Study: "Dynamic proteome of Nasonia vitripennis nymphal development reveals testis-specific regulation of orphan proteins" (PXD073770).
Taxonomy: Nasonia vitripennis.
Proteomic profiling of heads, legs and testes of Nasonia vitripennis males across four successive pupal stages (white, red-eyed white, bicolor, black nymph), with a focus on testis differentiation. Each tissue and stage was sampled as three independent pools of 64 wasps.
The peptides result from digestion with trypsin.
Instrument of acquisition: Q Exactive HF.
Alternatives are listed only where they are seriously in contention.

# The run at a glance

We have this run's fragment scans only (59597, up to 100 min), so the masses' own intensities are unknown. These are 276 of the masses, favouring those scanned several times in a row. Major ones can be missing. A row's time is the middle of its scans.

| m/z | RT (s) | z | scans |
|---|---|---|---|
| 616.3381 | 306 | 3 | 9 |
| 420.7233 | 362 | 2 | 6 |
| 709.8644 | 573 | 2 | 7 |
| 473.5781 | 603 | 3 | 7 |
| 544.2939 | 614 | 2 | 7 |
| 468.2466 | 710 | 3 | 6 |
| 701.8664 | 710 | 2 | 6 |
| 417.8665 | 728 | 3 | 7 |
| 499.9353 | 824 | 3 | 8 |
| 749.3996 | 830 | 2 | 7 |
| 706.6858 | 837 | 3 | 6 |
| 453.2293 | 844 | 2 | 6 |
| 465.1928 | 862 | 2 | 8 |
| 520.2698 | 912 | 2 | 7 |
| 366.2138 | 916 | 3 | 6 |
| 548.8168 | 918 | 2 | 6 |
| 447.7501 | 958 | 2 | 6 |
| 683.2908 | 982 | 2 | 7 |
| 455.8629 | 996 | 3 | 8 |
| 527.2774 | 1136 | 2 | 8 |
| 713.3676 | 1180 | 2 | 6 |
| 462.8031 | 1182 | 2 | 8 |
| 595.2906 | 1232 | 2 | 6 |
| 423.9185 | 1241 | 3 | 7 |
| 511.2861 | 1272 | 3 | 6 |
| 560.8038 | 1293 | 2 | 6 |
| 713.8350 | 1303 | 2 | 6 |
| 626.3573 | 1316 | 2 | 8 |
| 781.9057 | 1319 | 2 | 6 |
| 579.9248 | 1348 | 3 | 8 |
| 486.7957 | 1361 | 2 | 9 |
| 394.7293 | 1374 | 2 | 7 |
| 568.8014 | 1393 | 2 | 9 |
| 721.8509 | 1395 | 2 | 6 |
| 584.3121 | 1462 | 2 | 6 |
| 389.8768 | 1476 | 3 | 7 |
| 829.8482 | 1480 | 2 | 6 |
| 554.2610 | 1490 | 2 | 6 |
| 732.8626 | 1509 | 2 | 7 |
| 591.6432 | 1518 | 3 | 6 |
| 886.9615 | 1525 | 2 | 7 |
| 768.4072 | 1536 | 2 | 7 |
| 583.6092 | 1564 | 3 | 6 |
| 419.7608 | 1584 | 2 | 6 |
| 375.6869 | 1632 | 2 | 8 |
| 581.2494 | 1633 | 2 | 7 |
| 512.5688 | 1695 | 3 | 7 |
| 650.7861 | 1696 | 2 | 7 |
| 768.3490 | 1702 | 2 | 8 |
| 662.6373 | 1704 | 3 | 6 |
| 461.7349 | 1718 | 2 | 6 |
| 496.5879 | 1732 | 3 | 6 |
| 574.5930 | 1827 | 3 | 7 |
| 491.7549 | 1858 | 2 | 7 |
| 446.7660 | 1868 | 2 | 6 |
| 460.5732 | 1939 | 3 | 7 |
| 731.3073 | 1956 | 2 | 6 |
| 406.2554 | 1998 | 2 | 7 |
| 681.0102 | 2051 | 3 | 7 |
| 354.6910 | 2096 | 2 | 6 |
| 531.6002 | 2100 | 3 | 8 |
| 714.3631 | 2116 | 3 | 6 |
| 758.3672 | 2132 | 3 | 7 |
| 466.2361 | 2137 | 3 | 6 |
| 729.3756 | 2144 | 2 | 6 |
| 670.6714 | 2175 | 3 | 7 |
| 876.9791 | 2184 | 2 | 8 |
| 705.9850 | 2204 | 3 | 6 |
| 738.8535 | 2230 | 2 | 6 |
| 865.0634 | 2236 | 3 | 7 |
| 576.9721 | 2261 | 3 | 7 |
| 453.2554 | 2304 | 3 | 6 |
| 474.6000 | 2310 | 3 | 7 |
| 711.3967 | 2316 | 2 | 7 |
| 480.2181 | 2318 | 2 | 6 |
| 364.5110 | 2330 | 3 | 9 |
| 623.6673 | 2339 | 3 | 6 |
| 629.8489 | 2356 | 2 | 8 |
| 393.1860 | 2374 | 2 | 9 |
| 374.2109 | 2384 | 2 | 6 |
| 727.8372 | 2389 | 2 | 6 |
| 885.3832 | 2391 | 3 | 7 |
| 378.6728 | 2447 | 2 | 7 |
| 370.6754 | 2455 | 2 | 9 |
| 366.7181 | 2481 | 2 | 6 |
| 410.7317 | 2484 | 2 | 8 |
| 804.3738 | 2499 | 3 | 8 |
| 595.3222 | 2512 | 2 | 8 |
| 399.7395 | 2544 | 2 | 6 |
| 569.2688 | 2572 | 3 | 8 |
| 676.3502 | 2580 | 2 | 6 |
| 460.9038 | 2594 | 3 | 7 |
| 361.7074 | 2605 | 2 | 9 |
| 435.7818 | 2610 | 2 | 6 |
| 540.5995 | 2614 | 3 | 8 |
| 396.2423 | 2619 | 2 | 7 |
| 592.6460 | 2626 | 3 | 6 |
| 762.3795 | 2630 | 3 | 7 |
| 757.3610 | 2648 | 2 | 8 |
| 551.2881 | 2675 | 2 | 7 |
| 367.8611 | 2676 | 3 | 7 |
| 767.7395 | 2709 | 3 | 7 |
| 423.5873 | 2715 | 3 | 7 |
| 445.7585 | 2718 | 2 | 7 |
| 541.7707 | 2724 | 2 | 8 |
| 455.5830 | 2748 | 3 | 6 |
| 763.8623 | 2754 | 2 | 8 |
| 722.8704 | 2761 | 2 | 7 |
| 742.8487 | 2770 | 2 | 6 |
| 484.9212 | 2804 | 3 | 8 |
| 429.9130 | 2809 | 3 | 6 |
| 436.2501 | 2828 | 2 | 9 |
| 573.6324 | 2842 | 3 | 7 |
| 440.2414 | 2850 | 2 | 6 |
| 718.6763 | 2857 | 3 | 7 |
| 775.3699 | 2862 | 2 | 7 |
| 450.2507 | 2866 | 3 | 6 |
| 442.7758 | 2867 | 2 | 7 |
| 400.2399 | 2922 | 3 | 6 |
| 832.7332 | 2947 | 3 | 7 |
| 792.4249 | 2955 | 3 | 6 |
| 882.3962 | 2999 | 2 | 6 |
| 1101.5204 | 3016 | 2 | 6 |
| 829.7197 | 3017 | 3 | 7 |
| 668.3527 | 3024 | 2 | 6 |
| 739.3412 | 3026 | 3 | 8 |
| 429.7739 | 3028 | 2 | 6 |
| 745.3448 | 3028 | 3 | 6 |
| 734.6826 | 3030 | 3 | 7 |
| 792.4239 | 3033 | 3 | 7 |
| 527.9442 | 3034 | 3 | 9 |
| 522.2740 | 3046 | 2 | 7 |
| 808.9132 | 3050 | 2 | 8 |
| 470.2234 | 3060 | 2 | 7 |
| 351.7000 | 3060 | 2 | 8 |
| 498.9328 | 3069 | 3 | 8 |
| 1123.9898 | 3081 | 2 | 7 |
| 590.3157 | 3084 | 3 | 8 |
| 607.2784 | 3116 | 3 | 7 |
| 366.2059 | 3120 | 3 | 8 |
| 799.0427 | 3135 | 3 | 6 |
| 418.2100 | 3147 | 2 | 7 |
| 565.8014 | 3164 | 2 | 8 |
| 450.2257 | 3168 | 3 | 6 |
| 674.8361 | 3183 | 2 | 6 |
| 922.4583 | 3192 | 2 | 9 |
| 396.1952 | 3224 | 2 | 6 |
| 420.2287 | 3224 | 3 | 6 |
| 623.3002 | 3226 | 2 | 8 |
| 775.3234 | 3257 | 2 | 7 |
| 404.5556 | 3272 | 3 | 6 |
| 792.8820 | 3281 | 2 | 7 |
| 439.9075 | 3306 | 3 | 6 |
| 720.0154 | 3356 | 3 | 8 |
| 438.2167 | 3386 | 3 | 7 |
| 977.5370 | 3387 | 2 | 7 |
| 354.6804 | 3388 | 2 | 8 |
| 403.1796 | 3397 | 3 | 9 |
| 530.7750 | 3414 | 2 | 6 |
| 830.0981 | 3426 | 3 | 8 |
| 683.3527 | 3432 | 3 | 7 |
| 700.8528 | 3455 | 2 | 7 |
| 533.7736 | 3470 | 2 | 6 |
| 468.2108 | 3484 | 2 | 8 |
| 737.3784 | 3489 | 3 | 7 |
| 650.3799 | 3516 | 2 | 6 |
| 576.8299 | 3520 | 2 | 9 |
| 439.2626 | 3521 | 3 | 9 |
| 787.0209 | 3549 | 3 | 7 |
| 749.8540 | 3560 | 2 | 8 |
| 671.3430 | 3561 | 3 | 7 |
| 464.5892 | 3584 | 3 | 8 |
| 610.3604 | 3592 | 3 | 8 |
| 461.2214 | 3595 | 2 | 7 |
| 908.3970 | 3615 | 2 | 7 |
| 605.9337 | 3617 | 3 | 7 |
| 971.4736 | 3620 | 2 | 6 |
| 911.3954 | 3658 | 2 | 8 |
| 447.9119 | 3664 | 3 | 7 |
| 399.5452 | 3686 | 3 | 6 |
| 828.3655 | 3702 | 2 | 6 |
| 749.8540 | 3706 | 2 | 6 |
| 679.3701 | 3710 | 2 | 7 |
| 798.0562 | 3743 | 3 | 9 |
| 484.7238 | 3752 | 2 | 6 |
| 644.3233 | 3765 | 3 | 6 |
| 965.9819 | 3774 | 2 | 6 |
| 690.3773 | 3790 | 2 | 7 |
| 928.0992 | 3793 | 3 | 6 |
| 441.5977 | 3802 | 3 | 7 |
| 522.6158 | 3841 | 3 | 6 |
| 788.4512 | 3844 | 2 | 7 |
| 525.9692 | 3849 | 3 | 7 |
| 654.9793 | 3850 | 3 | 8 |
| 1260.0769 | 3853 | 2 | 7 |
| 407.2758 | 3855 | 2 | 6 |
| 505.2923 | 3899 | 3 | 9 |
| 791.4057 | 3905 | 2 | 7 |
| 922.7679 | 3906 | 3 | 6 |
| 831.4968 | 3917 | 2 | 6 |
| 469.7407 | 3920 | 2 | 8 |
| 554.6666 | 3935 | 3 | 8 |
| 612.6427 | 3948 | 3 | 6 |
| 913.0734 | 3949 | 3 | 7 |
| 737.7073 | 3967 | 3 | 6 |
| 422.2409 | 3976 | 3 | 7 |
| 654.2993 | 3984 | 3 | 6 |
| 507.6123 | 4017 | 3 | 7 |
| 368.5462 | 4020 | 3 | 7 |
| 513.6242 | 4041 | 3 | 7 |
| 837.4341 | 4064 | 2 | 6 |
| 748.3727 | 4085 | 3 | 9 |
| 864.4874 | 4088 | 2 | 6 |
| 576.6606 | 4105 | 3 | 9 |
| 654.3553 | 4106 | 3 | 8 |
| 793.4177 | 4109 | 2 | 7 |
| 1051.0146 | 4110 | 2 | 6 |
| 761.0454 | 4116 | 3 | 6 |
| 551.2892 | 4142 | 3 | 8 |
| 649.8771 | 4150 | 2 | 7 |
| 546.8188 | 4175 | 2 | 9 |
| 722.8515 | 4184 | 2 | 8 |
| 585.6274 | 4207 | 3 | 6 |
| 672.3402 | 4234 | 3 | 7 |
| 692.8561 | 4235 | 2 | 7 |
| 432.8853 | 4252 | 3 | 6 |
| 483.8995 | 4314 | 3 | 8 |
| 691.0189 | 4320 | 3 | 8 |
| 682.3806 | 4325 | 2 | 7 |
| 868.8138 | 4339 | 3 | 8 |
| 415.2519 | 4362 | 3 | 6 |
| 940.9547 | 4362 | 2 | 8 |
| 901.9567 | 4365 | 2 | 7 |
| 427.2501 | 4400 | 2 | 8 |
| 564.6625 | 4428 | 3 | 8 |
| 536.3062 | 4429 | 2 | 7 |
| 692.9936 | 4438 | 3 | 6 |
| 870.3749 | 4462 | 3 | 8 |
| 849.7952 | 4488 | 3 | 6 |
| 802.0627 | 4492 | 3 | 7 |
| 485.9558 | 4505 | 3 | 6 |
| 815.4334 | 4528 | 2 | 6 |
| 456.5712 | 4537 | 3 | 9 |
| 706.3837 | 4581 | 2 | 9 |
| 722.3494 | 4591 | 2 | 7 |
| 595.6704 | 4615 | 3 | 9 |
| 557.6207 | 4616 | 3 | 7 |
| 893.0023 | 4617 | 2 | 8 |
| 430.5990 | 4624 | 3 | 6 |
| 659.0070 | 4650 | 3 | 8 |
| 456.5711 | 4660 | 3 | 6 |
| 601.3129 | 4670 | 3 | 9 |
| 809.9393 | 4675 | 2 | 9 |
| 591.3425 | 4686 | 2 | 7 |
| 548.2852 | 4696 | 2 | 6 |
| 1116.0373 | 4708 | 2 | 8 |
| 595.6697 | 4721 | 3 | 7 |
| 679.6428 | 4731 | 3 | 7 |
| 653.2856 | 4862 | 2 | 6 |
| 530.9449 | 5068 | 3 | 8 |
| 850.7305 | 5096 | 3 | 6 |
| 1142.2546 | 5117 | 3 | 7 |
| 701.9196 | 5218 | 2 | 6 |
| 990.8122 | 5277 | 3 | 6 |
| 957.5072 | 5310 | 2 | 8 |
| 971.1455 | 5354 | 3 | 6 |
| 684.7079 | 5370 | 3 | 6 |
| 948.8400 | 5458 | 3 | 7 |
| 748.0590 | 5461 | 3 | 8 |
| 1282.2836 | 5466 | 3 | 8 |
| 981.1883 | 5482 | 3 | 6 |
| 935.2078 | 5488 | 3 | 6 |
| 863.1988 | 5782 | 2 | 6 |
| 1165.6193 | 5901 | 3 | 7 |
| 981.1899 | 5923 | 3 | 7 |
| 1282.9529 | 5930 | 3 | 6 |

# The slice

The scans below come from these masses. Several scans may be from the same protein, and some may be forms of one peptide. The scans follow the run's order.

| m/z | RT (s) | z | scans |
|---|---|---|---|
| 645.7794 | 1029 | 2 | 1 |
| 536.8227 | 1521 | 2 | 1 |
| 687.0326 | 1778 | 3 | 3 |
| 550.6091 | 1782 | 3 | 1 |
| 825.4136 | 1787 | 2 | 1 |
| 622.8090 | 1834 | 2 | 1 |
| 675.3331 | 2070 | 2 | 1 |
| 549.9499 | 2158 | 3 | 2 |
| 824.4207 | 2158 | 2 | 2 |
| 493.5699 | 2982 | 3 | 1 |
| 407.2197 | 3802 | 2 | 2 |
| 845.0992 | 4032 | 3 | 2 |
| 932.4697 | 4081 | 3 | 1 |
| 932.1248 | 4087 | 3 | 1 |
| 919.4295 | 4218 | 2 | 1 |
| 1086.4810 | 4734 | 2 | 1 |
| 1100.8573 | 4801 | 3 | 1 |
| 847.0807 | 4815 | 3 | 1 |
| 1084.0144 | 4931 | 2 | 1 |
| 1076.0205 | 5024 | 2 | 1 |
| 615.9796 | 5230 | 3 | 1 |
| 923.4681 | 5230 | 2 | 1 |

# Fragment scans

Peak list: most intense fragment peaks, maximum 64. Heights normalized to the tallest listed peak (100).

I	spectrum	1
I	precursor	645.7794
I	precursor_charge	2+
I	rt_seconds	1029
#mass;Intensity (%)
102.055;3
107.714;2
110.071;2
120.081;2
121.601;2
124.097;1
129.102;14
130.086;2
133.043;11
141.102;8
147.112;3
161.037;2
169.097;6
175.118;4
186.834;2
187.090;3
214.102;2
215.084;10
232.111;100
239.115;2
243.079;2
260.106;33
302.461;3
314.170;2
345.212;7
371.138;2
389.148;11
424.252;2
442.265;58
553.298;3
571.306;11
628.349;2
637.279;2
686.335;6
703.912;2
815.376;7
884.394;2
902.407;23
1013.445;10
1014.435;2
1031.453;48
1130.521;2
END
Annotated peaks: y1+ +K 147.112; y3+ +PT 345.212; y4+ +P 442.265; y5+ +E 571.306; y6+ +D 686.335; y7+ +E 815.376; y8+ +S 902.407; y9+ +E 1031.453; y10+ +V 1130.521; b2+ +C(cam)V 260.106; b3+ +E 389.148; y1-H2O+ 129.102; y1-NH3+ 130.086; y4-H2O+ 424.252; y5-H2O+ 553.298; y8-H2O+ 884.394; y9-H2O+ 1013.445; b3-H2O+ 371.138; a1+ 133.043; a2+ 232.111; immonium E 102.055
Putative peptide: C(cam)VESEDEPPTK 0.99
Source protein: Ubiquitin carboxyl-terminal hydrolase (A0A7M7IR85)

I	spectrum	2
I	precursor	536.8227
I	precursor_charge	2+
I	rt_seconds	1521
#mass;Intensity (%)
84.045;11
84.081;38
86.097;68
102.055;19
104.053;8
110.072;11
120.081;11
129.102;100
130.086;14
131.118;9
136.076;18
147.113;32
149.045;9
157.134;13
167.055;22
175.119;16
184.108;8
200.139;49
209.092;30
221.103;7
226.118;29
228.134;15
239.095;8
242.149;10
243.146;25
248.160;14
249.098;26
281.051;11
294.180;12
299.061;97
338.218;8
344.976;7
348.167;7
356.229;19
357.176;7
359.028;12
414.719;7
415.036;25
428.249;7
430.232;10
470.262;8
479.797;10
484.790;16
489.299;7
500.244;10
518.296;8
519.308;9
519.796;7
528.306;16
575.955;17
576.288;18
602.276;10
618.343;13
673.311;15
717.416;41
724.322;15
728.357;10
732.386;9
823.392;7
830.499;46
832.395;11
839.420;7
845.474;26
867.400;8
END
Annotated peaks: y1+ +K 147.113; y2+ +T 248.160; y4+ +QI 489.299; y5+ +E 618.343; y6+ +V 717.416; y7+ +L 830.499; y8++ +K 479.797; b2+ +NK 243.146; b3+ +L 356.229; y1-H2O+ 129.102; y1-NH3+ 130.086; b2-NH3+ 226.118; b3-H2O+ 338.218; p-NH3++ 528.306; internal-VEQ 357.176; internal-LVEQ 470.262; immonium E-H2O 84.045; immonium K-NH3 84.081; immonium L/I 86.097; immonium E 102.055
Putative peptide: NKLVEQITK 0.99
Source protein: Ubiquitin carboxyl-terminal hydrolase (A0A7M7IR85)
Probable co-eluting peptide: KEGIPAEGGVAGDGPEK, charge 3, m/z 537.60; its peaks: b4+ 428.249; y4+ 430.232; y6+ 602.276; y7+ 673.311; b9+ 839.420

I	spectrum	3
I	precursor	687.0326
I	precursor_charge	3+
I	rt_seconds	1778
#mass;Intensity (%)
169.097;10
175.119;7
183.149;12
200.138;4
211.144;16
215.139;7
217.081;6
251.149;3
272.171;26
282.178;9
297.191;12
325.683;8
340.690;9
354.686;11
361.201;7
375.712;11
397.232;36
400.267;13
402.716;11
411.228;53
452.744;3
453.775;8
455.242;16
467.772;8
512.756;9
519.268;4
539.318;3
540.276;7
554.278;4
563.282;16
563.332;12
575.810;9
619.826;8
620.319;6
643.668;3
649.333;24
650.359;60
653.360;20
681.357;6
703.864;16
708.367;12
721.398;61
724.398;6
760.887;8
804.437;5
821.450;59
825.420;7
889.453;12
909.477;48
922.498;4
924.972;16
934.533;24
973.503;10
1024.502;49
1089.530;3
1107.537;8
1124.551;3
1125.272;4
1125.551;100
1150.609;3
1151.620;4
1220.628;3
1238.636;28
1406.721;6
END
Annotated peaks: y1+ +R 175.119; y2+ +P 272.171; y3+ +K 400.267; y4+ +Y 563.332; y5+ +S 650.359; y5++ 325.683; y6+ +A 721.398; y6++ 361.201; y8+ +ST 909.477; y8++ 455.242; y9+ +D 1024.502; y9++ 512.756; y10+ +T 1125.551; y10++ 563.282; y11+ +I 1238.636; y11++ 619.826; y13+ +PA 1406.721; y13++ 703.864; y14++ +N 760.887; y16++ +KE 889.453; y17++ +A 924.972; y18++ +P 973.503; y18+++ 649.333; b2+ +LP 211.144; b3+ +A 282.178; b5+ +KE 539.318; b6+ +N 653.360; b7++ +P 375.712; b8+ +A 821.450; b8++ 411.228; b9+ +I 934.533; b9++ 467.772; b11+ +TD 1150.609; b11++ 575.810; y10-H2O+ 1107.537; y10-H2O++ 554.278; b8-NH3++ 402.716; b12-NH3+ 1220.628; a2+ 183.149; p-NH3+++ 681.357; internal-PA 169.097; internal-AK 200.138; internal-IT 215.139; internal-TD 217.081; internal-PAK 297.191; internal-PAKEN 540.276; b11+ iso1 1151.620
Putative peptide: LPAKENPAITDSTASYKPR 0.99
Source protein: Ubiquitin carboxyl-terminal hydrolase (A0A7M7IR85)

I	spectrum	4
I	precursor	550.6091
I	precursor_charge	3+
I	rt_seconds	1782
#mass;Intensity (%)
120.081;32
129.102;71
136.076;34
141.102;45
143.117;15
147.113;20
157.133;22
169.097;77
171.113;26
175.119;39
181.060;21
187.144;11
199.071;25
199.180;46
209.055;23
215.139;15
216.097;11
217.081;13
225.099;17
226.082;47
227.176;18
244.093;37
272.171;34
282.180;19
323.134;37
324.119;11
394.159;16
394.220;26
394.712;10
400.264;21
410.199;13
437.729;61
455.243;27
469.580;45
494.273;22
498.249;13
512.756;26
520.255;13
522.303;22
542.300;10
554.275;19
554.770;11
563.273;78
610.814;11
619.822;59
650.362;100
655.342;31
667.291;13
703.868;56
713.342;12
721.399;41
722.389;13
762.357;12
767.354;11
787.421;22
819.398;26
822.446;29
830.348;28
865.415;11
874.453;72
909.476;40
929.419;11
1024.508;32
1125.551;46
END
Compared with scan 3, the neutral mass is about 409.27 Da lighter. The peaks in common include that scan's y6+, y8+, y8++, y9+, y9++, y10+, y11++ and y13++. Shifted by that mass: scan 3's b6+ to 244.093 (b2+ here).
Annotated peaks: y1+ +R 175.119; y2+ +P 272.171; y3+ +K 400.264; y5+ +SY 650.362; y6+ +A 721.399; y7+ +T 822.446; y8+ +S 909.476; y8++ 455.243; y9+ +D 1024.508; y9++ 512.756; y10+ +T 1125.551; y11++ +I 619.822; y12++ +A 655.342; y13++ +P 703.868; y13+++ 469.580; b2+ +EN 244.093; b9+ 929.419; y10-H2O++ 554.275; y10-NH3++ 554.770; y11-H2O++ 610.814; b2-H2O+ 226.082; b3-H2O+ 323.134; b3-NH3+ 324.119; a2+ 216.097; internal-PA-CO 141.102; internal-PA 169.097; internal-IT-CO 187.144; internal-TD-H2O 199.071; internal-IT 215.139; internal-TD 217.081; internal-PAI 282.180; immonium Y 136.076
Putative peptide: ENPAITDSTASYKPR 0.99
Source protein: Ubiquitin carboxyl-terminal hydrolase (A0A7M7IR85)

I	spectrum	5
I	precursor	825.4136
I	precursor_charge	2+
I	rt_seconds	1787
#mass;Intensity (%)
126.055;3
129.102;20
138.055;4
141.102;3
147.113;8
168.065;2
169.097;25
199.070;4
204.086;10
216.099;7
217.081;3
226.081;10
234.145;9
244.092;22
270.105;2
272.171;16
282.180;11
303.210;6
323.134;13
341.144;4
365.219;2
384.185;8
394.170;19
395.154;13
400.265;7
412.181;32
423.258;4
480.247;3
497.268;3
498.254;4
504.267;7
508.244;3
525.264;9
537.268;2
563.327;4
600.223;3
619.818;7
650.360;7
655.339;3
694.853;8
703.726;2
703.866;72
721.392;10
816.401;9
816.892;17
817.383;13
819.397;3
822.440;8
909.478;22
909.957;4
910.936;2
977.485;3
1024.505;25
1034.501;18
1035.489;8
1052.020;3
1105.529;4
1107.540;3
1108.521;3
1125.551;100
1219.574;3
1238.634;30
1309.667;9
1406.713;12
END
The same neutral mass as scan 4, in a different charge state and at about the same time. Shared peaks include scan 4's y6+, y7+, y8+, y9+, y10+, y11++, y12++ and y13++.
Annotated peaks: y2+ +PR 272.171; y3+ +K 400.265; y4+ +Y 563.327; y5+ +S 650.360; y6+ +A 721.392; y7+ +T 822.440; y8+ +S 909.478; y9+ +D 1024.505; y10+ +T 1125.551; y11+ +I 1238.634; y11++ 619.818; y12+ +A 1309.667; y12++ 655.339; y13+ +P 1406.713; y13++ 703.866; b2+ +EN 244.092; b3+ +P 341.144; b4+ +A 412.181; b5+ +I 525.264; y10-H2O+ 1107.540; y10-NH3+ 1108.521; y13-H2O++ 694.853; b2-H2O+ 226.081; b3-H2O+ 323.134; b4-H2O+ 394.170; b4-NH3+ 395.154; b5-NH3+ 508.244; a2+ 216.099; a4+ 384.185; a5+ 497.268; p-H2O++ 816.401; p-NH3++ 816.892; internal-PA-CO 141.102; internal-PA 169.097; internal-TD-H2O 199.070; internal-TD 217.081; internal-PAI 282.180; internal-PAITD 498.254
Putative peptide: ENPAITDSTASYKPR 0.99
Source protein: Ubiquitin carboxyl-terminal hydrolase (A0A7M7IR85)

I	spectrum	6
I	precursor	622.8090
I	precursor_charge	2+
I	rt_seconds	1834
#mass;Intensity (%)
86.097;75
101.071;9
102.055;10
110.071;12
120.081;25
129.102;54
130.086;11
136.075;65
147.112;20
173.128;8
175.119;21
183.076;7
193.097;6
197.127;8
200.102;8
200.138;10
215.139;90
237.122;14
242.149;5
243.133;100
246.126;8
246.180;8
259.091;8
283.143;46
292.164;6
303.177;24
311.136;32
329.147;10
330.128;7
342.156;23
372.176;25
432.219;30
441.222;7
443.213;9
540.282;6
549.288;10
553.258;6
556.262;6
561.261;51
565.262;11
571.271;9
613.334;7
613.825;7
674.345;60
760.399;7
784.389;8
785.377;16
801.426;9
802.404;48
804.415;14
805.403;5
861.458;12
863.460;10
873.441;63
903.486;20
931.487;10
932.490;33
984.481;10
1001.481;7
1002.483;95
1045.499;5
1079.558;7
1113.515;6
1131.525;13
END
Annotated peaks: y1+ +R 175.119; y2+ +Q 303.177; y3+ +E 432.219; y4+ +E 561.261; y5+ +L 674.345; y6+ +Q 802.404; y7+ +A 873.441; y8+ +E 1002.483; y9+ +E 1131.525; b2+ +LE 243.133; b3+ +E 372.176; b4+ +A 443.213; b5+ +Q 571.271; y6-H2O+ 784.389; y6-NH3+ 785.377; y8-H2O+ 984.481; y9-H2O+ 1113.515; b5-H2O+ 553.258; a2+ 215.139; internal-AQ 200.102; internal-QL 242.149; internal-EE 259.091; internal-EAQ-H2O 311.136; internal-EAQ 329.147; internal-EEA 330.128; immonium L/I 86.097; immonium Q 101.071; immonium E 102.055
Putative peptide: LEEAQLEEQR 0.99
Source protein: Ubiquitin carboxyl-terminal hydrolase (A0A7M7IR85)

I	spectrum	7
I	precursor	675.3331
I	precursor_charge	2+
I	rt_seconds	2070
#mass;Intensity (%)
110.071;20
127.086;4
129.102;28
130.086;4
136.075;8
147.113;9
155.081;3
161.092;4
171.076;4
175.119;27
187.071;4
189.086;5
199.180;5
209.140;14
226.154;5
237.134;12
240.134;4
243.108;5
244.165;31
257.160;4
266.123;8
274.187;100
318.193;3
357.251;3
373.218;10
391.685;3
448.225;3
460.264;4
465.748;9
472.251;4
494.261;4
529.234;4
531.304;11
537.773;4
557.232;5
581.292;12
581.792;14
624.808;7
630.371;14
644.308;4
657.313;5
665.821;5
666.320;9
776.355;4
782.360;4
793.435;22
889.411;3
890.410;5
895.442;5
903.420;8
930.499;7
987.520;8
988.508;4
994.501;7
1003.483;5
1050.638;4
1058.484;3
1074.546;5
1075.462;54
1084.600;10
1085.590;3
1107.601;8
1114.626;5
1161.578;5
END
Annotated peaks: y1+ +R 175.119; y2+ +V 274.187; y3+ +W 460.264; y4+ +A 531.304; y5+ +V 630.371; y6+ +Y 793.435; y7+ +H 930.499; y7++ 465.748; y8+ +G 987.520; y8++ 494.261; y9+ +S 1074.546; y9++ 537.773; y10+ +S 1161.578; y10++ 581.292; y11++ +S 624.808; b2+ +TS 189.086; b6+ 557.232; y2-NH3+ 257.160; b2-H2O+ 171.076; a2+ 161.092; a6+ 529.234; p-H2O++ 666.320; immonium H 110.071; immonium Y 136.075; y10++ iso1 581.792
Putative peptide: TSSSGHYVAWVR 0.99
Source protein: Ubiquitin carboxyl-terminal hydrolase (A0A7M7IR85)
Probable co-eluting peptide: HVVQNGM(ox)IVIPK, charge 2, m/z 675.88; its peaks: y1+ 147.113; b2+ 237.134; y2+ 244.165; y3+ 357.251; b7+ 782.360; b8+ 895.442; b10+ 1107.601; y10+ 1114.626

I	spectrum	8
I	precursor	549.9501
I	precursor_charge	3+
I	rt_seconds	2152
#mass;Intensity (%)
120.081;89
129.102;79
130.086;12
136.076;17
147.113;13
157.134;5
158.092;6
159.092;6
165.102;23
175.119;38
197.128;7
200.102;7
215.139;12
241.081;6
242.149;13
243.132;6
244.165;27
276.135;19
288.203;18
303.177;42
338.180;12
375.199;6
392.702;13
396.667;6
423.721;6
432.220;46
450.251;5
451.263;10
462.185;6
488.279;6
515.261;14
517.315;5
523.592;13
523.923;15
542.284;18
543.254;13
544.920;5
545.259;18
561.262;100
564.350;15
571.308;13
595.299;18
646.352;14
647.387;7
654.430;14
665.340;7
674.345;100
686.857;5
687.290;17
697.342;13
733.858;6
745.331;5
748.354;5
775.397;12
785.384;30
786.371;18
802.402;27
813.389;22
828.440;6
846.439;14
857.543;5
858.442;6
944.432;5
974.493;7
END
Relative to scan 6, this peptide measures about 403.23 Da heavier. Shared peaks include scan 6's y1+, y2+, y3+, y4+, y5+ and y6+. Moved by the same mass: scan 6's b2+ to 646.352 (b5+ here), b3+ to 775.397 (b6+ here), b4+ to 846.439 (b7+ here), b5+ to 974.493 (b8+ here).
Annotated peaks: y1+ +R 175.119; y2+ +Q 303.177; y3+ +E 432.220; y4+ +E 561.262; y5+ +L 674.345; y6+ +Q 802.402; y11++ 686.857; b2+ +FQ 276.135; b4+ +KL 517.315; b5+ +E 646.352; b6+ +E 775.397; b7+ +A 846.439; b7++ 423.721; b8+ +Q 974.493; y1-NH3+ 158.092; y4-H2O+ 543.254; y6-NH3+ 785.384; y6-H2O++ 392.702; internal-AQ 200.102; internal-LE-CO 215.139; internal-QL 242.149; internal-LE 243.132; immonium F 120.081
Putative peptide: FQKLEEAQLEEQR 0.99
Source protein: Ubiquitin carboxyl-terminal hydrolase (A0A7M7IR85)

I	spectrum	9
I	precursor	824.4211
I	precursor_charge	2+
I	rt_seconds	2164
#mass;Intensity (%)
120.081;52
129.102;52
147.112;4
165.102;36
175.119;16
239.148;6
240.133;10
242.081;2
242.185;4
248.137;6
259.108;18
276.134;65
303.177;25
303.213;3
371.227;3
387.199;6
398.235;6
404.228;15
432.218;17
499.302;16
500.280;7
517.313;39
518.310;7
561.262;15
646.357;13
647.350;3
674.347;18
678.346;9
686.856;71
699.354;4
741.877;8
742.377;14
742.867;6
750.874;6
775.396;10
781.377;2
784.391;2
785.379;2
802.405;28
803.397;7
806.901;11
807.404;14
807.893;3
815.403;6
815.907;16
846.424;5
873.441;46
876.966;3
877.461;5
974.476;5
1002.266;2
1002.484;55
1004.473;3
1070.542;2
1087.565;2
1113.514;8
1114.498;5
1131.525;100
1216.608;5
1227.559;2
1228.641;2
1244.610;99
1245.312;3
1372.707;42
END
The same neutral mass as scan 8, at another charge and at about the same time. Recurring here: scan 8's b6+, y1+, y2+, y3+, y4+, y5+, y6+ and y11++.
Annotated peaks: y1+ +R 175.119; y2+ +Q 303.177; y3+ +E 432.218; y4+ +E 561.262; y5+ +L 674.347; y6+ +Q 802.405; y7+ +A 873.441; y8+ +E 1002.484; y9+ +E 1131.525; y10+ +L 1244.610; y11+ +K 1372.707; y11++ 686.856; b2+ +FQ 276.134; b3+ +K 404.228; b4+ +L 517.313; b5+ +E 646.357; b6+ +E 775.396; b9+ +AQL 1087.565; b10+ +E 1216.608; y6-H2O+ 784.391; y6-NH3+ 785.379; y9-H2O+ 1113.514; y9-NH3+ 1114.498; y11-NH3++ 678.346; y12-H2O++ 741.877; y12-NH3++ 742.377; b2-NH3+ 259.108; b3-NH3+ 387.199; b4-H2O+ 499.302; b4-NH3+ 500.280; b9-NH3+ 1070.542; a2+ 248.137; p-NH3++ 815.907; internal-KL 242.185; internal-KLE 371.227; immonium F 120.081
Putative peptide: FQKLEEAQLEEQR 0.99
Source protein: Ubiquitin carboxyl-terminal hydrolase (A0A7M7IR85)

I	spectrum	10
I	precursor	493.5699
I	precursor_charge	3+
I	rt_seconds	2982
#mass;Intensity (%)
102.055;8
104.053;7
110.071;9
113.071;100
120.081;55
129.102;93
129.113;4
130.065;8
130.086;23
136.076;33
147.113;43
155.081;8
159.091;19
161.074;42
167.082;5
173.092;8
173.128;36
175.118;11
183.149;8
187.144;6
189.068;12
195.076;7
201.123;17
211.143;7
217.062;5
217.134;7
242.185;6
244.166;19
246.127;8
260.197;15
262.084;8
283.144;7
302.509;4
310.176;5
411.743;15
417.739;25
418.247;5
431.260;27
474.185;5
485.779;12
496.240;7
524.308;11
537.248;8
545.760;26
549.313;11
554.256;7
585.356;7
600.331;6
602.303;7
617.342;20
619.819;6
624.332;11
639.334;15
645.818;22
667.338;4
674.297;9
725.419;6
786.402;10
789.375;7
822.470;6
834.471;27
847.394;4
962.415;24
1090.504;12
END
Annotated peaks: y1+ +K 147.113; y2+ +I 260.197; y4+ +GN 431.260; y5+ +W 617.342; y7+ +DD 847.394; y8+ +D 962.415; y9+ +K 1090.504; y9++ 545.760; y10++ +L 602.303; y11++ +S 645.818; b2+ +GM 189.068; y1-H2O+ 129.102; y1-NH3+ 130.086; y2-H2O+ 242.185; y9-NH3++ 537.248; a2+ 161.074; internal-KDDD 474.185; immonium M 104.053; immonium W 159.091
Putative peptide: GMSLKDDDWGNIK 0.99
Source protein: Ubiquitin carboxyl-terminal hydrolase (A0A7M7IR85)

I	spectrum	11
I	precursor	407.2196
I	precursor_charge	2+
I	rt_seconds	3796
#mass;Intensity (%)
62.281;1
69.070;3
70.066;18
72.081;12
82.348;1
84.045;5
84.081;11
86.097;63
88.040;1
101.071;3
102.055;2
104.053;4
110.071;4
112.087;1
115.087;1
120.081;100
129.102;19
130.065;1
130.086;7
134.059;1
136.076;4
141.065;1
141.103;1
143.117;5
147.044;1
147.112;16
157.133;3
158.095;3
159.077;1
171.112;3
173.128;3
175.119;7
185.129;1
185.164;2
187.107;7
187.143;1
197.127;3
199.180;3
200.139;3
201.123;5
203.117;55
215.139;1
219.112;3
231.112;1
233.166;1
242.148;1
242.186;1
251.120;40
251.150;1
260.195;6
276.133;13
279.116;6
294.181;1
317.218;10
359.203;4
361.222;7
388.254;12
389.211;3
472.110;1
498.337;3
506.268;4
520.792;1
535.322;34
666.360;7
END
Annotated peaks: y1+ +K 147.112; y2+ +L 260.195; y3+ +G 317.218; y4+ +A 388.254; y5+ +F 535.322; y6+ +M 666.360; b2+ +FM 279.116; y1-H2O+ 129.102; y1-NH3+ 130.086; y2-H2O+ 242.186; a2+ 251.120; internal-GL-CO 143.117; internal-GL 171.112; internal-FA 219.112; internal-AGL 242.148; internal-FAG 276.133; immonium K-NH3 84.081; immonium L/I 86.097; immonium M 104.053; immonium F 120.081
Putative peptide: FMFAGLK 0.99
Source protein: Ubiquitin carboxyl-terminal hydrolase (A0A7M7IR85)

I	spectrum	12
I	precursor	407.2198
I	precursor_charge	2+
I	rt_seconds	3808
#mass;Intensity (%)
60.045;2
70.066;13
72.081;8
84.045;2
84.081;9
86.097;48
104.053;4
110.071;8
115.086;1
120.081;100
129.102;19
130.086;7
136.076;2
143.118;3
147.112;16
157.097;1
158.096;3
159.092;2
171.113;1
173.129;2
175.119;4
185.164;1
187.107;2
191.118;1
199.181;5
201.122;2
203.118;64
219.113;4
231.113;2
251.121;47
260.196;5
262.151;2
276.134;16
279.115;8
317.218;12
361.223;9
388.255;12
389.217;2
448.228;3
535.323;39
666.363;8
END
The same precursor as scan 11 and at about the same time. Shared peaks include that scan's b2+, y1+, y2+, y3+, y4+, y5+ and y6+.
Annotated peaks: y1+ +K 147.112; y2+ +L 260.196; y3+ +G 317.218; y4+ +A 388.255; y5+ +F 535.323; y6+ +M 666.363; b2+ +FM 279.115; y1-H2O+ 129.102; y1-NH3+ 130.086; a2+ 251.121; internal-GL-CO 143.118; internal-GL 171.113; internal-FA-CO 191.118; internal-FA 219.113; internal-FAG 276.134; internal-FAGL 389.217; immonium K-NH3 84.081; immonium L/I 86.097; immonium M 104.053; immonium F 120.081
Putative peptide: FMFAGLK 0.99
Source protein: Ubiquitin carboxyl-terminal hydrolase (A0A7M7IR85)

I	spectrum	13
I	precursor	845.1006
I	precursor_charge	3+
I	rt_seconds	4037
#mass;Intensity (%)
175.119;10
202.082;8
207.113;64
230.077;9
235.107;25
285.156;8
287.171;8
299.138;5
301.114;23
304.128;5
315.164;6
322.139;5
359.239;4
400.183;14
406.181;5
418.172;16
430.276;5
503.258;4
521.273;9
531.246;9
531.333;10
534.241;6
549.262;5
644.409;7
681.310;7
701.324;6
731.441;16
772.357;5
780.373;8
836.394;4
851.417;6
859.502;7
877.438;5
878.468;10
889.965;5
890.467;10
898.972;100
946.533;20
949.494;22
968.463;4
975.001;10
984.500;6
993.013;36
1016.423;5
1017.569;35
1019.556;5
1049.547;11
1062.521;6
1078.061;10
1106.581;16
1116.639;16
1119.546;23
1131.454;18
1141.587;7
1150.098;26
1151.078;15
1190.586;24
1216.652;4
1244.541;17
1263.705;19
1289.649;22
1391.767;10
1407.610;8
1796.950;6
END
Annotated peaks: y1+ +R 175.119; y3+ +AL 359.239; y4+ +A 430.276; y5+ +T 531.333; y6+ +I 644.409; y7+ +S 731.441; y8+ +Q 859.502; y9+ +S 946.533; y10+ +A 1017.569; y11+ +V 1116.639; y12+ +F 1263.705; y13+ +Q 1391.767; y18+ 1796.950; y18++ 898.972; y19++ +T 949.494; y20++ +S 993.013; y21++ +L 1049.547; y22++ +G 1078.061; y23++ +G 1106.581; y24++ +S 1150.098; b2+ +SF 235.107; b3+ +S 322.139; b6+ +GGL 549.262; y18-H2O++ 889.965; y18-NH3++ 890.467; y20-NH3++ 984.500; y24-NH3++ 1141.587; b3-H2O+ 304.128; b5-H2O+ 418.172; a2+ 207.113; a6+ 521.273; internal-SGG 202.082; internal-SGGL 315.164; internal-PGGGH 406.181; internal-PGGGHQ 534.241
Putative peptide: SFSGGLSTPGGGHQFVASQSITAALR 0.99
Source protein: Ubiquitin carboxyl-terminal hydrolase (A0A7M7IR85)

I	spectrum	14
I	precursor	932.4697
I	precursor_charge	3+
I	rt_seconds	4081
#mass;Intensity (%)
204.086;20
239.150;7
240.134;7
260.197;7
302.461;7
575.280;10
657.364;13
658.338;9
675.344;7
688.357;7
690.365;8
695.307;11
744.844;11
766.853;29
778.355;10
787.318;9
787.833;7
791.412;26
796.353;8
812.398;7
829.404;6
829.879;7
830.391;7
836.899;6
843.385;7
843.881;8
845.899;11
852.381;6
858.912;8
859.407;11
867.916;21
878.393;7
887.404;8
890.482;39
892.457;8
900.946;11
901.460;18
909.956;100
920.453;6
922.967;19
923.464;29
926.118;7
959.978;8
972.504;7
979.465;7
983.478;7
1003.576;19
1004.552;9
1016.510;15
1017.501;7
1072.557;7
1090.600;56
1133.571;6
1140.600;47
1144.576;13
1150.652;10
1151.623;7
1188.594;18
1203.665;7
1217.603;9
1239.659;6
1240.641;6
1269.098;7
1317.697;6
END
Annotated peaks: y2+ +LK 260.197; y6+ 690.365; y7+ +T 791.412; y8+ +V 890.482; y9+ +I 1003.576; y10+ +S 1090.600; y11+ +I 1203.665; y22++ 1269.098; b7+ 829.404; b14++ 852.381; y15-NH3++ 830.391; b2-H2O+ 239.150; b2-NH3+ 240.134; b7-NH3+ 812.398; b13-NH3++ 787.318; b14-H2O++ 843.385; b14-NH3++ 843.881; b15-NH3++ 887.404; p-NH3+++ 926.118
Putative peptide: QKGDTWLKC(cam)DDENISIVTSEDVLK selected as M+2 0.90
Source protein: Ubiquitin carboxyl-terminal hydrolase (A0A7M7IR85)

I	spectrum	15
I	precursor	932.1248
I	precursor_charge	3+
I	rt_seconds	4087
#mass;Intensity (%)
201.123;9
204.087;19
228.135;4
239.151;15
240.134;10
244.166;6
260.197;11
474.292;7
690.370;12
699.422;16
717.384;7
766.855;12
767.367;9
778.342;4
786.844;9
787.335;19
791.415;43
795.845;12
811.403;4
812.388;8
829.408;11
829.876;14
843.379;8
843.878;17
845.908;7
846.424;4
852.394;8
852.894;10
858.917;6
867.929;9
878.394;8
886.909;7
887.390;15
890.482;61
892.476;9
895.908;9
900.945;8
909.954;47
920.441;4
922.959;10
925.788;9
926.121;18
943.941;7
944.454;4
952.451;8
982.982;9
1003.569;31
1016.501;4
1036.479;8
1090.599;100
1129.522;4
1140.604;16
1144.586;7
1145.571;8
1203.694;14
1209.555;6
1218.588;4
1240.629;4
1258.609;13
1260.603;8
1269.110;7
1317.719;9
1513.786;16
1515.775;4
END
Annotated peaks: y2+ +LK 260.197; y4+ +DV 474.292; y6+ +SE 690.370; y7+ +T 791.415; y8+ +V 890.482; y9+ +I 1003.569; y10+ +S 1090.599; y11+ +I 1203.694; y12+ +N 1317.719; y17++ 982.982; y22++ 1269.110; b13++ 795.845; b14++ +I 852.394; b15++ +S 895.908; b16++ +I 952.451; y22-NH3++ 1260.603; b2-H2O+ 239.151; b2-NH3+ 240.134; b7-H2O+ 811.403; b7-NH3+ 812.388; b13-H2O++ 786.844; b13-NH3++ 787.335; b14-H2O++ 843.379; b14-NH3++ 843.878; b15-H2O++ 886.909; b15-NH3++ 887.390; b16-NH3++ 943.941; b21-NH3++ 1209.555; p-H2O+++ 925.788; p-NH3+++ 926.121; internal-IS 201.123; internal-NI 228.135; b14++ iso1 852.894
Putative peptide: QKGDTWLKC(cam)DDENISIVTSEDVLK selected as M+1 0.90
Source protein: Ubiquitin carboxyl-terminal hydrolase (A0A7M7IR85)

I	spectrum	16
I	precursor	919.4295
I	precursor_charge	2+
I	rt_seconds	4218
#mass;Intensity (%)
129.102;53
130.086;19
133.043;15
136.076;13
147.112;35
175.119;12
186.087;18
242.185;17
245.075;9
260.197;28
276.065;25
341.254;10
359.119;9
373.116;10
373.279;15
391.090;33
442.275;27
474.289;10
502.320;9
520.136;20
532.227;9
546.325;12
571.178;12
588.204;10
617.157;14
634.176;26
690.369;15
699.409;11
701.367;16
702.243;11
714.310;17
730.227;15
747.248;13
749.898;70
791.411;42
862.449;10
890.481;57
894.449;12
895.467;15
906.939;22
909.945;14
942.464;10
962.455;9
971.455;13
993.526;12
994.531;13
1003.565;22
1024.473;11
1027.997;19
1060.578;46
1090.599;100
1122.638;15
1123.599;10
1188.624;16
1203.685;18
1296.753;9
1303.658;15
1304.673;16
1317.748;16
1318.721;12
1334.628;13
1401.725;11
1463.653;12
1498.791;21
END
Annotated peaks: y1+ +K 147.112; y2+ +L 260.197; y4+ +DV 474.289; y6+ +SE 690.369; y7+ +T 791.411; y8+ +V 890.481; y9+ +I 1003.565; y10+ +S 1090.599; y11+ +I 1203.685; y12+ +N 1317.748; b2+ +C(cam)D 276.065; b3+ +D 391.090; b4+ +E 520.136; b5+ +N 634.176; b6+ +I 747.248; y1-H2O+ 129.102; y1-NH3+ 130.086; y2-H2O+ 242.185; y3-H2O+ 341.254; b5-NH3+ 617.157; b6-NH3+ 730.227; a1+ 133.043; internal-DE 245.075; internal-DEN 359.119
Putative peptide: C(cam)DDENISIVTSEDVLK selected as M+1 0.99
Source protein: Ubiquitin carboxyl-terminal hydrolase (A0A7M7IR85)

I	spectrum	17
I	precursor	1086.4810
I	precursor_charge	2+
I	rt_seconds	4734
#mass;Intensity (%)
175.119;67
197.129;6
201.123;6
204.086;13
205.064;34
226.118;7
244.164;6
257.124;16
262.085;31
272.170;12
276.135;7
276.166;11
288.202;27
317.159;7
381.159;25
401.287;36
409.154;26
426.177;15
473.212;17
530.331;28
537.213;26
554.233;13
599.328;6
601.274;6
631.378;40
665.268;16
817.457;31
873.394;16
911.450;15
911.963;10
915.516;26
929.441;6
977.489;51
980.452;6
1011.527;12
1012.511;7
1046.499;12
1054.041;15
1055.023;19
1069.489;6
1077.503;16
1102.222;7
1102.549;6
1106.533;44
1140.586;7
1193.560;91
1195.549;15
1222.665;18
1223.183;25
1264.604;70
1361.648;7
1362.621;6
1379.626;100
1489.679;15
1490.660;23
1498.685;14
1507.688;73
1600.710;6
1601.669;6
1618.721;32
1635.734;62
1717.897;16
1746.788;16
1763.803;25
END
Annotated peaks: y1+ +R 175.119; y2+ +I 288.202; y3+ +L 401.287; y4+ +E 530.331; y5+ +T 631.378; y6+ +W 817.457; y7+ +C(cam) 977.489; y8+ +E 1106.533; y9+ +S 1193.560; y10+ +A 1264.604; y11+ +D 1379.626; y12+ +Q 1507.688; y13+ +Q 1635.734; y14+ +Q 1763.803; b2+ +M(ox)G 205.064; b3+ +G 262.085; b4+ +F 409.154; b5+ +Q 537.213; b6+ +Q 665.268; y12-H2O+ 1489.679; y12-NH3+ 1490.660; y13-NH3+ 1618.721; y14-NH3+ 1746.788; y14-H2O++ 873.394; b5-CH4SO+ 473.212; b6-CH4SO+ 601.274; a4+ 381.159; internal-QQ 257.124; internal-FQ 276.135
Putative peptide: M(ox)GGFQQQDASEC(cam)WTELIR 0.99
Source protein: Ubiquitin carboxyl-terminal hydrolase (A0A7M7IR85)

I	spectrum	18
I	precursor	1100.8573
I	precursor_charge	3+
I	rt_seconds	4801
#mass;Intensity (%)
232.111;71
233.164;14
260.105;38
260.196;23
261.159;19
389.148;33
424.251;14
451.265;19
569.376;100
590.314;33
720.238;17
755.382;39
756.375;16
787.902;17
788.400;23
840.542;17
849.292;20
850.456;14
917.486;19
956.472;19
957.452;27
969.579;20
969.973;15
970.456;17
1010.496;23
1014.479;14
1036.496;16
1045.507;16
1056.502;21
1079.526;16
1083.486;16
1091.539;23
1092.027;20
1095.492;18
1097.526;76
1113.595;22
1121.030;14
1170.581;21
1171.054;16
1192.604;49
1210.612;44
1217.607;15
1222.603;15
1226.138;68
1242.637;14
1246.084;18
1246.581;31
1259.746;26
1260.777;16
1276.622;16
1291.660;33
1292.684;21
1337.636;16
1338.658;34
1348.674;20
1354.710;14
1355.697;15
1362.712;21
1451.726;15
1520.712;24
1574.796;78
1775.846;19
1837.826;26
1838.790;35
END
Annotated peaks: y2+ +LK 260.196; y5+ +SQD 590.314; y7+ +FI 850.456; y8+ +C(cam) 1010.496; y9+ +S 1097.526; y10+ +L 1210.612; y11+ +Q 1338.658; y21++ 1226.138; y26++ 1520.712; b2+ +C(cam)V 260.105; b3+ +E 389.148; b7+ 849.292; y9-H2O+ 1079.526; y10-H2O+ 1192.604; y21-NH3++ 1217.607; a2+ 232.111; internal-PPTK 424.251
Putative peptide: C(cam)VESEDEPPTKGKEDFLQLSC(cam)FISQDLK selected as M+1 0.90
Source protein: Ubiquitin carboxyl-terminal hydrolase (A0A7M7IR85)

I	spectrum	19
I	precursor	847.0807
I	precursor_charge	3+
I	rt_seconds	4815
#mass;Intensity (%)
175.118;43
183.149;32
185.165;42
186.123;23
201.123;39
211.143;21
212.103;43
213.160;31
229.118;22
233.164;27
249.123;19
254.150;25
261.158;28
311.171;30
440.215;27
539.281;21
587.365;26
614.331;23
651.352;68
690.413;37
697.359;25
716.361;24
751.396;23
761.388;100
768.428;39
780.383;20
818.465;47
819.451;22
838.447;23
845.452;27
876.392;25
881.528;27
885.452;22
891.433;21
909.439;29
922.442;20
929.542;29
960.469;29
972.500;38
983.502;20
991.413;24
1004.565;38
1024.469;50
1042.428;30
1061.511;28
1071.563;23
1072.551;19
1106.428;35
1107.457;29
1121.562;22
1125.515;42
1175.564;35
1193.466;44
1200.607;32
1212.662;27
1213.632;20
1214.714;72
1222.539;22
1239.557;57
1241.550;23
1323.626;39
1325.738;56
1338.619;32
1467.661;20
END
Annotated peaks: y5+ 651.352; y7+ +EE 909.439; y8+ +D 1024.469; y9+ +T 1125.515; y10+ +N 1239.557; y11+ +V 1338.619; y12+ +E 1467.661; b5+ 614.331; b6+ +F 761.388; b8+ +PN 972.500; b9+ +V 1071.563; b10+ +E 1200.607; y7-H2O+ 891.433; y8-CH4SO+ 960.469; y9-CH4SO+ 1061.511; y10-CH4SO+ 1175.564; y10-NH3+ 1222.539; internal-PNV 311.171; internal-PNVE 440.215; internal-PNVEV 539.281
Putative peptide: WGKELFPNVEVNTDEEPM(ox)LFK selected as M+1 0.98
Source protein: Ubiquitin carboxyl-terminal hydrolase (A0A7M7IR85)

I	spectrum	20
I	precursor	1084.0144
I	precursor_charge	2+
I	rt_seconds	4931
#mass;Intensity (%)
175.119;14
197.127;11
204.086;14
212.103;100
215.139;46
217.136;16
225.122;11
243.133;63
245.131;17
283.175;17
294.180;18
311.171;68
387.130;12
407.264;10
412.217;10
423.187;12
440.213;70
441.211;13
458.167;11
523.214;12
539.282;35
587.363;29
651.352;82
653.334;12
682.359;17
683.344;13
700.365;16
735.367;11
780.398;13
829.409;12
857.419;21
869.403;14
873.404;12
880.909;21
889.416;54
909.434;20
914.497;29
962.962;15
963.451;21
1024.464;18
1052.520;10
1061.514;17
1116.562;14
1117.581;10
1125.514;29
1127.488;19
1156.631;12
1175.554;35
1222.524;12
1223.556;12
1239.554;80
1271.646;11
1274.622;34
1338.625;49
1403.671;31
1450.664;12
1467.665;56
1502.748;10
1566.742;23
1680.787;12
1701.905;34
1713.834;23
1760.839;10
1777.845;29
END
Annotated peaks: y2+ +FK 294.180; y3+ +L 407.264; y5+ +PM(ox) 651.352; y6+ +E 780.398; y7+ +E 909.434; y8+ +D 1024.464; y9+ +T 1125.514; y10+ +N 1239.554; y11+ +V 1338.625; y12+ +E 1467.665; y13+ +V 1566.742; y14+ +N 1680.787; y15+ +P 1777.845; y15++ 889.416; y16++ +F 962.962; b2+ +EL 243.133; b6+ 700.365; b7+ +E 829.409; y9-CH4SO+ 1061.514; y10-CH4SO+ 1175.554; y10-NH3+ 1222.524; y11-CH4SO+ 1274.622; y12-CH4SO+ 1403.671; y15-CH4SO+ 1713.834; y15-CH4SO++ 857.419; y15-NH3++ 880.909; b2-H2O+ 225.122; b6-H2O+ 682.359; b6-NH3+ 683.344; a2+ 215.139; internal-PN 212.103; internal-PNV 311.171; internal-PNVE 440.213; internal-PNVEV 539.282
Putative peptide: ELFPNVEVNTDEEPM(ox)LFK 0.99
Source protein: Ubiquitin carboxyl-terminal hydrolase (A0A7M7IR85)

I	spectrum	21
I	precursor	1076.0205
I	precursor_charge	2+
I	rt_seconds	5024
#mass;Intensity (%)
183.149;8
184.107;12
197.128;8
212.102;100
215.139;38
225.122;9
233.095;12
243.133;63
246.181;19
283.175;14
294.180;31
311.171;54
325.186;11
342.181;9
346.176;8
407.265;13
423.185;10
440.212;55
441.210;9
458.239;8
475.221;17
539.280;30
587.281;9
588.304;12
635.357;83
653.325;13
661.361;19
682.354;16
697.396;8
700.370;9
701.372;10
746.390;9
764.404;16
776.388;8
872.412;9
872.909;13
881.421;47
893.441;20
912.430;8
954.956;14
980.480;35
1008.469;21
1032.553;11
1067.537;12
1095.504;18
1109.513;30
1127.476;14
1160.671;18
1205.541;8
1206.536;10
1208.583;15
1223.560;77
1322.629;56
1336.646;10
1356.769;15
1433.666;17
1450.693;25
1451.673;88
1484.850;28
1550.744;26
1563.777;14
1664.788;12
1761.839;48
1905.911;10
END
Against scan 20, this peptide measures about 15.99 Da lighter. The peaks in common include scan 20's b2+, b6+, y2+ and y3+. Shifted by that mass: scan 20's y5+ to 635.357, y6+ to 764.404, y7+ to 893.441, y8+ to 1008.469, y9+ to 1109.513.
Annotated peaks: y2+ +FK 294.180; y3+ +L 407.265; y5+ +PM 635.357; y6+ +E 764.404; y7+ +E 893.441; y8+ +D 1008.469; y9+ +T 1109.513; y10+ +N 1223.560; y11+ +V 1322.629; y12+ +E 1451.673; y13+ +V 1550.744; y14+ +N 1664.788; y15+ +P 1761.839; y15++ 881.421; y16++ +F 954.956; b2+ +EL 243.133; b6+ 700.370; y6-H2O+ 746.390; y10-H2O+ 1205.541; y10-NH3+ 1206.536; y12-H2O+ 1433.666; y15-H2O++ 872.412; y15-NH3++ 872.909; b2-H2O+ 225.122; b6-H2O+ 682.354; a2+ 215.139; internal-PN-CO 184.107; internal-PN 212.102; internal-PNV 311.171; internal-PNVE 440.212; internal-FPNV 458.239; internal-PNVEV 539.280; internal-PNVEVN 653.325
Putative peptide: ELFPNVEVNTDEEPMLFK 0.99
Source protein: Ubiquitin carboxyl-terminal hydrolase (A0A7M7IR85)

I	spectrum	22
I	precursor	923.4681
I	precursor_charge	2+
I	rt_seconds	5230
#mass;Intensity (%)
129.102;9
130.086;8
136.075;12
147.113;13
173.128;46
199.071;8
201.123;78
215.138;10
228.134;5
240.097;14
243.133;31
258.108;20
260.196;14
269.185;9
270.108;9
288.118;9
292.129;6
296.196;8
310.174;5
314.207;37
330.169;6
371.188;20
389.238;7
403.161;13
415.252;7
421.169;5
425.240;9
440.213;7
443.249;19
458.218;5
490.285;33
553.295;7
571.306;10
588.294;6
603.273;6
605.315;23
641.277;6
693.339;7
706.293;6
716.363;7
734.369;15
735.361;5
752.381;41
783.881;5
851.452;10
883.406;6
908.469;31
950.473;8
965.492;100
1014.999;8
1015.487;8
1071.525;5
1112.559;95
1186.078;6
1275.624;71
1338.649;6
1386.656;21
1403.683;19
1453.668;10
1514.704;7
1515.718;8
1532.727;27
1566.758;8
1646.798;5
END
Annotated peaks: y1+ +K 147.113; y2+ +L 260.196; y3+ +E 389.238; y4+ +T 490.285; y5+ +D 605.315; y6+ +F 752.381; y7+ +V 851.452; y8+ +G 908.469; y9+ +G 965.492; y10+ +F 1112.559; y11+ +Y 1275.624; y12+ +Q 1403.683; y13+ +E 1532.727; b2+ +SL 201.123; b3+ +I 314.207; b4+ +E 443.249; b5+ +Q 571.306; b6+ +Y 734.369; y1-H2O+ 129.102; y1-NH3+ 130.086; y6-NH3+ 735.361; y12-NH3+ 1386.656; y12-H2O++ 693.339; y13-H2O+ 1514.704; b3-H2O+ 296.196; b4-H2O+ 425.240; b5-H2O+ 553.295; b6-H2O+ 716.363; a2+ 173.128; a4+ 415.252; internal-IE-CO 215.138; internal-EQ-H2O 240.097; internal-IE 243.133; internal-EQ 258.108; internal-QY 292.129; internal-EQY-H2O 403.161; internal-EQY 421.169; immonium Y 136.075; y13-H2O+ iso1 1515.718
Putative peptide: SLIEQYFGGVFDTELK 0.99
Source protein: Ubiquitin carboxyl-terminal hydrolase (A0A7M7IR85)
Probable co-eluting peptide: ESALNNLESFVIDAQQKLESDEYK, charge 3, m/z 924.12; its peaks: b3+ 288.118; y2+ 310.174; y5+ 641.277; y7+ 883.406; y11+ 1338.649; y12+ 1453.668; y13+ 1566.758

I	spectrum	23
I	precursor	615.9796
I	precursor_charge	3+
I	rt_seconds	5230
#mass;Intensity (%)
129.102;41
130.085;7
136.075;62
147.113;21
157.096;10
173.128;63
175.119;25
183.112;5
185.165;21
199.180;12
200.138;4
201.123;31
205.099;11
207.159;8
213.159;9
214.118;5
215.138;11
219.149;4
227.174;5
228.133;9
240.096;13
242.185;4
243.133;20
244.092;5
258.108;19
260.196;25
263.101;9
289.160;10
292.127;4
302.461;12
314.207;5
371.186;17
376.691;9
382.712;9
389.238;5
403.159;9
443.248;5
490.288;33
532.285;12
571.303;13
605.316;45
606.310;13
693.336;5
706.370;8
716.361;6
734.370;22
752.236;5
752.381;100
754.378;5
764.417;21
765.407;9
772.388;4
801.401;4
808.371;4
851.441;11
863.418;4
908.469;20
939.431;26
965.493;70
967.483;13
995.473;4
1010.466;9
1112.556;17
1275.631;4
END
The same neutral mass as scan 22, in a different charge state and at about the same time. Shared peaks include scan 22's y4+, y5+, y6+, y7+, y8+, y9+, y10+ and y11+.
Annotated peaks: y1+ +K 147.113; y2+ +L 260.196; y3+ +E 389.238; y4+ +T 490.288; y5+ +D 605.316; y6+ +F 752.381; y6++ 376.691; y7+ +V 851.441; y8+ +G 908.469; y9+ +G 965.493; y10+ +F 1112.556; y11+ +Y 1275.631; b2+ +SL 201.123; b3+ +I 314.207; b4+ +E 443.248; b5+ +Q 571.303; b6+ +Y 734.370; b9+ +FGG 995.473; y1-H2O+ 129.102; y1-NH3+ 130.085; y2-H2O+ 242.185; y12-H2O++ 693.336; b2-H2O+ 183.112; b6-H2O+ 716.361; b7-H2O+ 863.418; a2+ 173.128; a6+ 706.370; a9+ 967.483; internal-GV 157.096; internal-LI-CO 199.180; internal-GGV 214.118; internal-IE-CO 215.138; internal-LI 227.174; internal-EQ-H2O 240.096; internal-IE 243.133; internal-EQ 258.108; internal-FD 263.101; internal-QY 292.127; immonium Y 136.075
Putative peptide: SLIEQYFGGVFDTELK 0.99
Source protein: Ubiquitin carboxyl-terminal hydrolase (A0A7M7IR85)

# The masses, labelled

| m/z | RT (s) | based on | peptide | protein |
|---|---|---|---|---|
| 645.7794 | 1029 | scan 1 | C(cam)VESEDEPPTK | Ubiquitin carboxyl-terminal hydrolase (A0A7M7IR85) |
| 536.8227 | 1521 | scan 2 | NKLVEQITK | Ubiquitin carboxyl-terminal hydrolase (A0A7M7IR85) |
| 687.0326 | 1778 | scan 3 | LPAKENPAITDSTASYKPR | Ubiquitin carboxyl-terminal hydrolase (A0A7M7IR85) |
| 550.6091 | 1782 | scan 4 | ENPAITDSTASYKPR | Ubiquitin carboxyl-terminal hydrolase (A0A7M7IR85) |
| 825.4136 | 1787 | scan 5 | ENPAITDSTASYKPR | Ubiquitin carboxyl-terminal hydrolase (A0A7M7IR85) |
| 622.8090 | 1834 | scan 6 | LEEAQLEEQR | Ubiquitin carboxyl-terminal hydrolase (A0A7M7IR85) |
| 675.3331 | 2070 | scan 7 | TSSSGHYVAWVR | Ubiquitin carboxyl-terminal hydrolase (A0A7M7IR85) |
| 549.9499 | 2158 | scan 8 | FQKLEEAQLEEQR | Ubiquitin carboxyl-terminal hydrolase (A0A7M7IR85) |
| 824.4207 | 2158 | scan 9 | FQKLEEAQLEEQR | Ubiquitin carboxyl-terminal hydrolase (A0A7M7IR85) |
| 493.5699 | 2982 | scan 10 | GMSLKDDDWGNIK | Ubiquitin carboxyl-terminal hydrolase (A0A7M7IR85) |
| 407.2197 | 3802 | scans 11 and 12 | FMFAGLK | Ubiquitin carboxyl-terminal hydrolase (A0A7M7IR85) |
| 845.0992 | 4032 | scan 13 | SFSGGLSTPGGGHQFVASQSITAALR | Ubiquitin carboxyl-terminal hydrolase (A0A7M7IR85) |
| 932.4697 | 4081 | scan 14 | QKGDTWLKC(cam)DDENISIVTSEDVLK selected as M+2 | Ubiquitin carboxyl-terminal hydrolase (A0A7M7IR85) |
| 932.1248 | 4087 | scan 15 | QKGDTWLKC(cam)DDENISIVTSEDVLK selected as M+1 | Ubiquitin carboxyl-terminal hydrolase (A0A7M7IR85) |
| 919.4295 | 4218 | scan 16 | C(cam)DDENISIVTSEDVLK selected as M+1 | Ubiquitin carboxyl-terminal hydrolase (A0A7M7IR85) |
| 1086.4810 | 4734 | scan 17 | M(ox)GGFQQQDASEC(cam)WTELIR | Ubiquitin carboxyl-terminal hydrolase (A0A7M7IR85) |
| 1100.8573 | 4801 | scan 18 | C(cam)VESEDEPPTKGKEDFLQLSC(cam)FISQDLK selected as M+1 | Ubiquitin carboxyl-terminal hydrolase (A0A7M7IR85) |
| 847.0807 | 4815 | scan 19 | WGKELFPNVEVNTDEEPM(ox)LFK selected as M+1 | Ubiquitin carboxyl-terminal hydrolase (A0A7M7IR85) |
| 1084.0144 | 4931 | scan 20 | ELFPNVEVNTDEEPM(ox)LFK | Ubiquitin carboxyl-terminal hydrolase (A0A7M7IR85) |
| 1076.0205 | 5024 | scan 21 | ELFPNVEVNTDEEPMLFK | Ubiquitin carboxyl-terminal hydrolase (A0A7M7IR85) |
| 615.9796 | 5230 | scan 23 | SLIEQYFGGVFDTELK | Ubiquitin carboxyl-terminal hydrolase (A0A7M7IR85) |
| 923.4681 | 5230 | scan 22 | SLIEQYFGGVFDTELK | Ubiquitin carboxyl-terminal hydrolase (A0A7M7IR85) |

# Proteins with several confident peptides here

- Scans 1, 2, 3, 4, 5, 6, 7, 8, 9, 10, 11, 12, 13, 14, 15, 16, 17, 18, 19, 20, 21, 22 and 23: 17 peptides of Ubiquitin carboxyl-terminal hydrolase (A0A7M7IR85). These scans cover residues 10-30, 50-62, 136-161, 195-212, 218-296, 370-382 and 429-464 of its 511 residues.